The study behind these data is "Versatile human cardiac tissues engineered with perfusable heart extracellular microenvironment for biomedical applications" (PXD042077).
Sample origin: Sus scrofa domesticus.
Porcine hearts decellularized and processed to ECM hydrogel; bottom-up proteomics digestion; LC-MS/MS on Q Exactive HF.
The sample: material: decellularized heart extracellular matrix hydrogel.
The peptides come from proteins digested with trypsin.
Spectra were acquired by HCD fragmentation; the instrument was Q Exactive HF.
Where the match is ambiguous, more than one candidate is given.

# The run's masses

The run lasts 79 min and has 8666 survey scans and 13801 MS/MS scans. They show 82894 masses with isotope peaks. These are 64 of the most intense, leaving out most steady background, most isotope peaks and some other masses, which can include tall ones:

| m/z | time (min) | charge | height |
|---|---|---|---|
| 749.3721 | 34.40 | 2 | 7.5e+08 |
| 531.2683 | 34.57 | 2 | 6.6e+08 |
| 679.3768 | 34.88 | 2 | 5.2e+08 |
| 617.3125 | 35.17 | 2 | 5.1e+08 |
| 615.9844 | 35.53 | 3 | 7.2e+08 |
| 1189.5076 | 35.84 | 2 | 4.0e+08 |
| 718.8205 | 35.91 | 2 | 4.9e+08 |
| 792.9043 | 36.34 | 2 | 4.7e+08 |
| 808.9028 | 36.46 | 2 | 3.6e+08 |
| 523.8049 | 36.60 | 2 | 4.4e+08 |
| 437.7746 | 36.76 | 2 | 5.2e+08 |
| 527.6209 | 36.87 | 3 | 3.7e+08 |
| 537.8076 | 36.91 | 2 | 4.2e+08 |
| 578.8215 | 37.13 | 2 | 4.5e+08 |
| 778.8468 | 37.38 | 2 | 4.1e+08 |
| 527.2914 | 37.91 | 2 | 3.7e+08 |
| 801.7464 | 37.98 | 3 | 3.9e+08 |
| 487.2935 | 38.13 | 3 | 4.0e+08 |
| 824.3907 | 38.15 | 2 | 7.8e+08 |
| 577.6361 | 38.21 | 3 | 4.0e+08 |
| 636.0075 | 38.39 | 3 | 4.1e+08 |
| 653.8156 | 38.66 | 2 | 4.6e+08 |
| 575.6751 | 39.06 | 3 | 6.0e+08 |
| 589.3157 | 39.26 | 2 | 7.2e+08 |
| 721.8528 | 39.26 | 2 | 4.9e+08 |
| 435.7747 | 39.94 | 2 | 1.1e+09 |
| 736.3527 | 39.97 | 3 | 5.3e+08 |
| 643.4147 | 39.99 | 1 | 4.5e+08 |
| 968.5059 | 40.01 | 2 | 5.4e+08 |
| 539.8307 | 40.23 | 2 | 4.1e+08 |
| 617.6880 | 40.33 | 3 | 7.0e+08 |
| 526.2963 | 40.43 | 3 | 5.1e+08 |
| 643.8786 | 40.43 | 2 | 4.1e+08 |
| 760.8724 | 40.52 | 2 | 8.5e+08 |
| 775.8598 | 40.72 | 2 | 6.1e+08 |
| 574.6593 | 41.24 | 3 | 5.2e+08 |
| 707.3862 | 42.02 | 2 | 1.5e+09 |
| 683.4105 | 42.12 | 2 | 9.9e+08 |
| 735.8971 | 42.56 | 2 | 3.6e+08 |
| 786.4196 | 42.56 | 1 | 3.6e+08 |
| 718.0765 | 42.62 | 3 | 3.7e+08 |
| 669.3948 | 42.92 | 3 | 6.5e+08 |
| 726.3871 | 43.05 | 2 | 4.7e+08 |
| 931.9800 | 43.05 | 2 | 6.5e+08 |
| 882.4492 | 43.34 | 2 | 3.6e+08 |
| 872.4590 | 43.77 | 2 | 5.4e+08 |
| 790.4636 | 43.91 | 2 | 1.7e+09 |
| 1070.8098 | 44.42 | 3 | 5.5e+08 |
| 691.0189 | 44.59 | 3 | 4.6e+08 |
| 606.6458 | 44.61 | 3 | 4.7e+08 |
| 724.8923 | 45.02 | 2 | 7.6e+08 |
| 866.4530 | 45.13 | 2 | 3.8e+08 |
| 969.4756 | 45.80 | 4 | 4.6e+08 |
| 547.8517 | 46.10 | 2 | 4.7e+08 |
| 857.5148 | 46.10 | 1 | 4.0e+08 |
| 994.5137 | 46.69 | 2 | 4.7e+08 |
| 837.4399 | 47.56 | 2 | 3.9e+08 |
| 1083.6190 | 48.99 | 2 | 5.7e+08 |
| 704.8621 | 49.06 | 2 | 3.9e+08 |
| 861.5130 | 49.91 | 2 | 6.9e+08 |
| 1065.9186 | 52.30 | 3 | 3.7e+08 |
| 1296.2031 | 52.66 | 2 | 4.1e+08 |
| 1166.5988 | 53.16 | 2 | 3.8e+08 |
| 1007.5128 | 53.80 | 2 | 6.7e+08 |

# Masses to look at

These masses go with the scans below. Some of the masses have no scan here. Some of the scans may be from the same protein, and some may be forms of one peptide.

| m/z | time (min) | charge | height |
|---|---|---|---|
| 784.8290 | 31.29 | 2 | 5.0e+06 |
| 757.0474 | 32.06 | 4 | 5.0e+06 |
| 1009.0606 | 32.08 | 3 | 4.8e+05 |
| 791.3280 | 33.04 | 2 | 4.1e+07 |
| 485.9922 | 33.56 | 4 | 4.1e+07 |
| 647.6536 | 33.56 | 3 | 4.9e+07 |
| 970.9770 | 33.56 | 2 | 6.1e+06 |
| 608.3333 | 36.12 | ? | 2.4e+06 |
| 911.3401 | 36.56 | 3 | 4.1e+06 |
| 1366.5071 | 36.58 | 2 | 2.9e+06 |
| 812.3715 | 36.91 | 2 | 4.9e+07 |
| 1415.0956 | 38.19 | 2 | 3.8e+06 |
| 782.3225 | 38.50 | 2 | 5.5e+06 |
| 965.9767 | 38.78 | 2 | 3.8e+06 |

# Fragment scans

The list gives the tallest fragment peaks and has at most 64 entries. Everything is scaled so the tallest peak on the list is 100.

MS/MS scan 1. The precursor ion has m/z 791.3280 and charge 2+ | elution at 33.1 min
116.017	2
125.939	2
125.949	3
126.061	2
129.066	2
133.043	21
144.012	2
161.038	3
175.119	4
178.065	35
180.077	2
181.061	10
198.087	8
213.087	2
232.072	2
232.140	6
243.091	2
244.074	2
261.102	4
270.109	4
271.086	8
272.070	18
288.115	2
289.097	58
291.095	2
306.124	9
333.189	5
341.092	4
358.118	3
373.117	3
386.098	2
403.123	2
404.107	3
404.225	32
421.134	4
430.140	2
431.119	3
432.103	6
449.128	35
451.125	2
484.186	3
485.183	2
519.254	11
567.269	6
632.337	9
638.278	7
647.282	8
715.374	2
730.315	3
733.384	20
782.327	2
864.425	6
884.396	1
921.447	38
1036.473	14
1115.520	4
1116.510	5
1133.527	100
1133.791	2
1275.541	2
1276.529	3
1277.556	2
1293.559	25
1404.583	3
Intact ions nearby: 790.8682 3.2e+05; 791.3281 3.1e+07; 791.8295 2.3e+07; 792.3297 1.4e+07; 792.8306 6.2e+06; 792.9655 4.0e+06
Leading candidate: C(cam)QC(cam)PN(deam)GMTLDATGR 0.99
Fragment ions: 133.043 a1, 175.119 y1, 213.087 int PN(deam), 232.140 y2, 261.102 a2, 270.109 int PN(deam)G, 271.086 b2-H2O, 272.070 b2-NH3, 289.097 b2, 333.189 y3, 373.117 int C(cam)PN(deam), 404.225 y4, 421.134 a3, 430.140 int C(cam)PN(deam)G, 431.119 b3-H2O, 432.103 b3-NH3, 449.128 b3, 519.254 y5, 567.269 y11++, 632.337 y6, 638.278 y12-H2O++, 647.282 y12++, 715.374 y7-H2O, 733.384 y7, 782.327 parent-H2O++, 864.425 y8, 921.447 y9, 1036.473 y10, 1115.520 y11-H2O, 1116.510 y11-NH3, 1133.527 y11, 1275.541 y12-H2O, 1276.529 y12-NH3, 1293.559 y12, 1404.583 y13-NH3

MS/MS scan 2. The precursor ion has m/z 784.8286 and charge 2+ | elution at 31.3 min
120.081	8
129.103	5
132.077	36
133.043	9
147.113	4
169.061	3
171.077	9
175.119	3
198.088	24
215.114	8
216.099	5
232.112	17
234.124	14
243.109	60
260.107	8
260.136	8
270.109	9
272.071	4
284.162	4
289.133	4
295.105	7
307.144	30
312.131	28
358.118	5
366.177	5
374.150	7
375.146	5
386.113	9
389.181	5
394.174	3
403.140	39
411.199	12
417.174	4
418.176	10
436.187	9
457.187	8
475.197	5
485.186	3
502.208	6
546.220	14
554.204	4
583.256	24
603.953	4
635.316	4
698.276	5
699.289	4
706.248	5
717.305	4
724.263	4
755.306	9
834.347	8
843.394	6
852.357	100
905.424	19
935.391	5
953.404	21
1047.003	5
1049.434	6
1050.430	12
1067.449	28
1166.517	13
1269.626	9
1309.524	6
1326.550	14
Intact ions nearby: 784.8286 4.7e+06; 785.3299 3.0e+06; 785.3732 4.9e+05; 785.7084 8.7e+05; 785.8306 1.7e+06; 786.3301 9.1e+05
Leading candidate: (cam)-GQC(cam)VNTPGDFEC(cam)K 0.70
Fragment ions: 120.081 F immonium, 129.103 y1-H2O, 133.043 C(cam) immonium, 147.113 y1, 198.088 int NT-H2O, 215.114 a2, 216.099 int NT, 232.112 int C(cam)V-CO, 243.109 b2, 260.107 int C(cam)V, 270.109 int PGD, 289.133 y2-H2O, 307.144 y2, 374.150 int C(cam)VN, 375.146 a3, 386.113 b3-NH3, 403.140 b3, 417.174 int PGDF, 418.176 y3-H2O, 436.187 y3, 475.197 int C(cam)VNT, 485.186 b4-NH3, 502.208 b4, 546.220 int PGDFE, 583.256 y4, 698.276 y5, 699.289 b6-H2O, 706.248 int PGDFEC(cam), 717.305 b6, 755.306 y6, 834.347 y7-H2O, 852.357 y7, 935.391 y8-H2O, 953.404 y8, 1049.434 y9-H2O, 1050.430 y9-NH3, 1067.449 y9, 1166.517 y10, 1309.524 y11-NH3, 1326.550 y11

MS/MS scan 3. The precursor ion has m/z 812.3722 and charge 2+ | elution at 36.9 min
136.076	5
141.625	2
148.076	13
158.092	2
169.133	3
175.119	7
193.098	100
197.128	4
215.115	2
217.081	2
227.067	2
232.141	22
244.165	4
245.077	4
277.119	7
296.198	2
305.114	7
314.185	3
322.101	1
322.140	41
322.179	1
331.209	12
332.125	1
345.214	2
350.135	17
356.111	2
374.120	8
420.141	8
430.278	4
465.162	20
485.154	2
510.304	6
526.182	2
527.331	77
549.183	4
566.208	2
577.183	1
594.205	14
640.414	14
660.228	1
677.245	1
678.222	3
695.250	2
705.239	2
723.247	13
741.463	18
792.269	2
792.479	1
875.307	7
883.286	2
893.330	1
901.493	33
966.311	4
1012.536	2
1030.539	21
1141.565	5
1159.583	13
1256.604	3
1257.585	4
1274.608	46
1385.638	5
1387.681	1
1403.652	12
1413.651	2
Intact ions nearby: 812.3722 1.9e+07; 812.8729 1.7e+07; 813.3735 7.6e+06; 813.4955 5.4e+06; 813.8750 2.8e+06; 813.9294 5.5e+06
Leading candidate: (cam)-YEDEEC(cam)TLPVVGR 0.75
Fragment ions: 136.076 Y immonium, 158.092 y1-NH3, 169.133 int PV-CO, 175.119 y1, 193.098 a1, 197.128 int PV, 215.115 y2-NH3, 217.081 int ED-CO, 227.067 int ED-H2O, 232.141 y2, 245.077 int ED, 296.198 int PVV, 314.185 y3-NH3, 322.140 a2, 331.209 y3, 332.125 b2-H2O, 350.135 b2, 356.111 int EDE-H2O, 374.120 int EDE, 430.278 y4, 465.162 b3, 510.304 y5-NH3, 527.331 y5, 566.208 a4, 594.205 b4, 640.414 y6, 695.250 a5, 705.239 b5-H2O, 723.247 b5, 741.463 y7, 883.286 b6, 901.493 y8, 966.311 b7-H2O, 1030.539 y9, 1141.565 y10-H2O, 1159.583 y10, 1256.604 y11-H2O, 1257.585 y11-NH3, 1274.608 y11, 1385.638 y12-H2O, 1403.652 y12

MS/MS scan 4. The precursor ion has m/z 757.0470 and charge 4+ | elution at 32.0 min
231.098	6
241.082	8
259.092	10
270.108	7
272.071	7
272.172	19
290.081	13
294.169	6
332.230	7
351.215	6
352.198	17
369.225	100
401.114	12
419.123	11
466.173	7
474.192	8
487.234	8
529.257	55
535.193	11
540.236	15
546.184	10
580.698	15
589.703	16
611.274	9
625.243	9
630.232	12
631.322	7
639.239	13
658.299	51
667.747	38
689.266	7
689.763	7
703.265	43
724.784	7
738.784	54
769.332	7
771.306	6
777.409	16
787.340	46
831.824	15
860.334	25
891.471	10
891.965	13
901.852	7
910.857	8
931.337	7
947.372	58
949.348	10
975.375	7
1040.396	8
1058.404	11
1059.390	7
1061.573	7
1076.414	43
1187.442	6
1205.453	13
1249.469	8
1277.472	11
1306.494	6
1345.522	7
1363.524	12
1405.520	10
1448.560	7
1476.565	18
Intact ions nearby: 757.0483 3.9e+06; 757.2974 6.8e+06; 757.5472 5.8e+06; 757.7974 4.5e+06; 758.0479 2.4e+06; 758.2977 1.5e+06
Leading candidate: HRMDAC(cam)C(cam)C(cam)SVGAAWGTEEC(cam)EEC(cam)PPR 0.99
Fragment ions: 231.098 int TE, 241.082 int EE-H2O, 259.092 int EE, 272.071 int EC(cam)-H2O, 272.172 y2, 290.081 int EC(cam), 294.169 b2, 351.215 y3-H2O, 352.198 y3-NH3, 369.225 y3, 401.114 int EEC(cam)-H2O, 419.123 int EEC(cam), 466.173 b7++, 474.192 y7++, 529.257 y4, 540.236 b4, 546.184 b8++, 580.698 b9-H2O++, 589.703 b9++, 611.274 b5, 630.232 b10-H2O++, 639.239 b10++, 658.299 y5, 667.747 b11++, 703.265 b12++, 738.784 b13++, 769.332 y6-H2O, 771.306 b6, 787.340 y6, 831.824 b14++, 860.334 b15++, 901.852 b16-H2O++, 910.857 b16++, 931.337 b7, 947.372 y7, 975.375 b17++, 1058.404 y8-H2O, 1059.390 y8-NH3, 1076.414 y8, 1187.442 y9-H2O, 1205.453 y9, 1249.469 a10, 1277.472 b10, 1306.494 y10, 1345.522 y11-H2O, 1363.524 y11, 1405.520 b12, 1448.560 a13, 1476.565 b13

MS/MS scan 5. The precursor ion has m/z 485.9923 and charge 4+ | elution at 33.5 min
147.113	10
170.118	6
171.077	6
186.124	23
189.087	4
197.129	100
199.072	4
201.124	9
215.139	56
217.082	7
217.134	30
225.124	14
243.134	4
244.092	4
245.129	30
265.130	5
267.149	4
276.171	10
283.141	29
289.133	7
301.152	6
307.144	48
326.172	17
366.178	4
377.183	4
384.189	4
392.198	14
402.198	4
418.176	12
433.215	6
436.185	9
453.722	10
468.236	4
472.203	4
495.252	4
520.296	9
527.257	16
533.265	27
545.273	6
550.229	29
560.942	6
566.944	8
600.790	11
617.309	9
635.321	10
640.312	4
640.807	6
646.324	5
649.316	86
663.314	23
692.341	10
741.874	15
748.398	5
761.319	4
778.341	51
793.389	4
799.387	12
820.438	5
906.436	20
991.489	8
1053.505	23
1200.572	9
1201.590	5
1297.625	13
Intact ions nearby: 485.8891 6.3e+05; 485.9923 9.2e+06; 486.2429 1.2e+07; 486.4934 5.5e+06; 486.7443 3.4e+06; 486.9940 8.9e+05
Leading candidate: EITN(deam)GKPFFKDINEC(cam)K 0.98
Fragment ions: 147.113 y1, 186.124 int GK, 189.087 int TN(deam)-CO, 199.072 int TN(deam)-H2O, 215.139 a2, 217.082 int TN(deam), 217.134 int PF-CO, 225.124 b2-H2O, 243.134 b2, 244.092 int NE, 245.129 int PF, 276.171 int FK, 289.133 y2-H2O, 301.152 int N(deam)GK, 307.144 y2, 326.172 b3-H2O, 392.198 int PFF, 402.198 int TN(deam)GK, 418.176 y3-H2O, 433.215 y10+++, 436.185 y3, 453.722 y7++, 472.203 int DINE, 520.296 int KPFF, 527.257 y8++, 533.265 y13+++, 550.229 y4, 566.944 y14+++, 600.790 y9++, 635.321 int PFFKD, 640.312 y10-H2O++, 640.807 y10-NH3++, 649.316 y10++, 663.314 y5, 741.874 y12++, 761.319 y6-NH3, 778.341 y6, 799.387 y13++, 906.436 y7, 1053.505 y8, 1200.572 y9, 1297.625 y10

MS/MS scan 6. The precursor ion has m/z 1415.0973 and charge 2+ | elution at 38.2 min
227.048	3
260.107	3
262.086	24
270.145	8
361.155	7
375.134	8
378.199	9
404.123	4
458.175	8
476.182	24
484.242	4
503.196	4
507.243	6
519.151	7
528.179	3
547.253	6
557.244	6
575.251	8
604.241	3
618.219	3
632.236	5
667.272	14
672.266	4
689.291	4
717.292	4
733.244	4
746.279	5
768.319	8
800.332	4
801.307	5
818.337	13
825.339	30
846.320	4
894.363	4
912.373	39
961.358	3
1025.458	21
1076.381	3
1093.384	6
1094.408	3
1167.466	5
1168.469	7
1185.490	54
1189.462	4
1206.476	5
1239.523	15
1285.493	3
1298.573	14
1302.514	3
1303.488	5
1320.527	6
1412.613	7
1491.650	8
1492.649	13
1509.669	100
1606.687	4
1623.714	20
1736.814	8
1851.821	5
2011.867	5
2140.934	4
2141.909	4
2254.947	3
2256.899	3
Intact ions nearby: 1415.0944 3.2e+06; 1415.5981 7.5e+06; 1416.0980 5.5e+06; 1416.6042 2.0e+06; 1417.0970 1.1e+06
Leading candidate: unassigned

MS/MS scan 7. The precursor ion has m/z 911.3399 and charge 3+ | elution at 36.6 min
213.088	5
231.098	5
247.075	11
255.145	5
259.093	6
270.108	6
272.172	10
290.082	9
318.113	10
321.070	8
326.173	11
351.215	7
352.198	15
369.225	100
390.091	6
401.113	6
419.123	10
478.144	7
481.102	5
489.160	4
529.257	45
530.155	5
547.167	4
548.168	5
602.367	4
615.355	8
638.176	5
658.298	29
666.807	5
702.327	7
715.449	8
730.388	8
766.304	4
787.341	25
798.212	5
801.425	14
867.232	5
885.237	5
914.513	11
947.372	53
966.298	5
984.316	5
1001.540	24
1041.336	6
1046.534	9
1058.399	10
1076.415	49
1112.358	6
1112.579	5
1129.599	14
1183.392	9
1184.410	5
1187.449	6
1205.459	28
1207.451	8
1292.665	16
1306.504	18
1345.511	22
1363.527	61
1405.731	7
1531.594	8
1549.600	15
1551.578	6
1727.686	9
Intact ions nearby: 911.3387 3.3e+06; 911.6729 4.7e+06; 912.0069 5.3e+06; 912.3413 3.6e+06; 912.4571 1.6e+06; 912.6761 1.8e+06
Relative to scan 4, the neutral mass is about 293.16 Da lighter. Recurring here: scan 4's y4, y5, y6, y7, y8, y9, y10 and y11. Moved by the same mass: that scan's b4 to 247.075 (b2 here), b5 to 318.113 (b3 here), b6 to 478.144 (b4 here), b7 to 638.176 (b5 here), b12 to 1112.358 (b10 here).
Leading candidate: MDAC(cam)C(cam)C(cam)SVGAAWGTEEC(cam)EEC(cam)PPR 0.99
Fragment ions: 213.088 int TE-H2O, 231.098 int TE, 247.075 b2, 255.145 y2-NH3, 259.093 int EE, 272.172 y2, 290.082 int EC(cam), 318.113 b3, 321.070 int C(cam)C(cam), 351.215 y3-H2O, 352.198 y3-NH3, 369.225 y3, 401.113 int EEC(cam)-H2O, 419.123 int EEC(cam), 478.144 b4, 481.102 int C(cam)C(cam)C(cam), 529.257 y4, 548.168 int EEC(cam)E, 638.176 b5, 658.298 y5, 766.304 y12-H2O++, 787.341 y6, 798.212 b6, 867.232 b7-H2O, 885.237 b7, 947.372 y7, 966.298 b8-H2O, 1041.336 b9, 1058.399 y8-H2O, 1076.415 y8, 1112.358 b10, 1183.392 b11, 1187.449 y9-H2O, 1205.459 y9, 1306.504 y10, 1345.511 y11-H2O, 1363.527 y11, 1531.594 y12-H2O, 1549.600 y12

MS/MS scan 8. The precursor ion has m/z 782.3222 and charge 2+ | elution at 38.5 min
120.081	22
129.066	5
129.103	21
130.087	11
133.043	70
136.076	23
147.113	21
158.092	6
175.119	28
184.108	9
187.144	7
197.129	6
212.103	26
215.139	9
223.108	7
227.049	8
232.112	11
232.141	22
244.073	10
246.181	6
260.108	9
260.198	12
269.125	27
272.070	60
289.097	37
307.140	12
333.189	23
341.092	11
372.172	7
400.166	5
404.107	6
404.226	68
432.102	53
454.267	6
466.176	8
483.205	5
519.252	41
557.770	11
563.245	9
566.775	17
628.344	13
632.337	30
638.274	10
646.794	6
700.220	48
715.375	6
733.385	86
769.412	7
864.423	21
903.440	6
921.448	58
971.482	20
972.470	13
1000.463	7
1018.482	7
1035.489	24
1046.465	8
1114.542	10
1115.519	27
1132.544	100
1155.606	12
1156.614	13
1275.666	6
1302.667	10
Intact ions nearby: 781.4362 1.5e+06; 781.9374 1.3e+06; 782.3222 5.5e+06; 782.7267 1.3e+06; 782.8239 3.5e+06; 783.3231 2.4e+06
Relative to scan 1, the neutral mass is about 18.01 Da lighter. Recurring here: scan 1's y2, y3, y4, y5, y6, y7, y8 and y9.
Leading candidate: C(cam)Q(-nh3)C(cam)PNGMTLDATGR 0.75
Fragment ions: 133.043 a1, 158.092 y1-NH3, 175.119 y1, 184.108 int PN-CO, 187.144 int TL-CO, 197.129 int TL-H2O, 212.103 int PN, 215.139 int TL, 232.141 y2, 244.073 a2, 269.125 int PNG, 272.070 b2, 333.189 y3, 400.166 int PNGM, 404.107 a3, 404.226 y4, 432.102 b3, 519.252 y5, 557.770 y11-H2O++, 566.775 y11++, 632.337 y6, 638.274 y12-NH3++, 646.794 y12++, 700.220 b6, 715.375 y7-H2O, 733.385 y7, 864.423 y8, 903.440 y9-H2O, 921.448 y9, 1035.489 y10, 1114.542 y11-H2O, 1115.519 y11-NH3, 1132.544 y11

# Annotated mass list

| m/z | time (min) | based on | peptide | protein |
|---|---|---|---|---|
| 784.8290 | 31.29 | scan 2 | (cam)-GQC(cam)VNTPGDFEC(cam)K (uncertain) | FBN1, if the peptide is right |
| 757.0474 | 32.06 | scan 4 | HRMDAC(cam)C(cam)C(cam)SVGAAWGTEEC(cam)EEC(cam)PPR | FBN1 |
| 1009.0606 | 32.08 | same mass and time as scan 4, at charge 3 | HRMDAC(cam)C(cam)C(cam)SVGAAWGTEEC(cam)EEC(cam)PPR | FBN1 |
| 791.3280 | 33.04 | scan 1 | C(cam)QC(cam)PN(deam)GMTLDATGR | FBN1 |
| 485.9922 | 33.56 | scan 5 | EITN(deam)GKPFFKDINEC(cam)K | FBN1 |
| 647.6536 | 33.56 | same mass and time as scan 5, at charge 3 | EITN(deam)GKPFFKDINEC(cam)K | FBN1 |
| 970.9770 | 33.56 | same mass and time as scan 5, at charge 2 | EITN(deam)GKPFFKDINEC(cam)K | FBN1 |
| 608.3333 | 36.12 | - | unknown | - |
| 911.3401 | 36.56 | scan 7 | MDAC(cam)C(cam)C(cam)SVGAAWGTEEC(cam)EEC(cam)PPR | FBN1 |
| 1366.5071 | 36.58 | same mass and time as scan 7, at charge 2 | MDAC(cam)C(cam)C(cam)SVGAAWGTEEC(cam)EEC(cam)PPR | FBN1 |
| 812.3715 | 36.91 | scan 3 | (cam)-YEDEEC(cam)TLPVVGR (uncertain) | FBN1, if the peptide is right |
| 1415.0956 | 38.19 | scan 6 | unknown | - |
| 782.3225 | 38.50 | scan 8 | C(cam)Q(-nh3)C(cam)PNGMTLDATGR (uncertain) | FBN1, if the peptide is right |
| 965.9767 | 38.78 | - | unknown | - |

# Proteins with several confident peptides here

- Scans 1, 4, 5 and 7: 4 peptides of Fibrillin-1 (FBN1, Q9TV36). These scans cover residues 935-948, 975-999 and 1018-1033 of its 2871 residues. Scans 2, 3 and 8 may belong here too.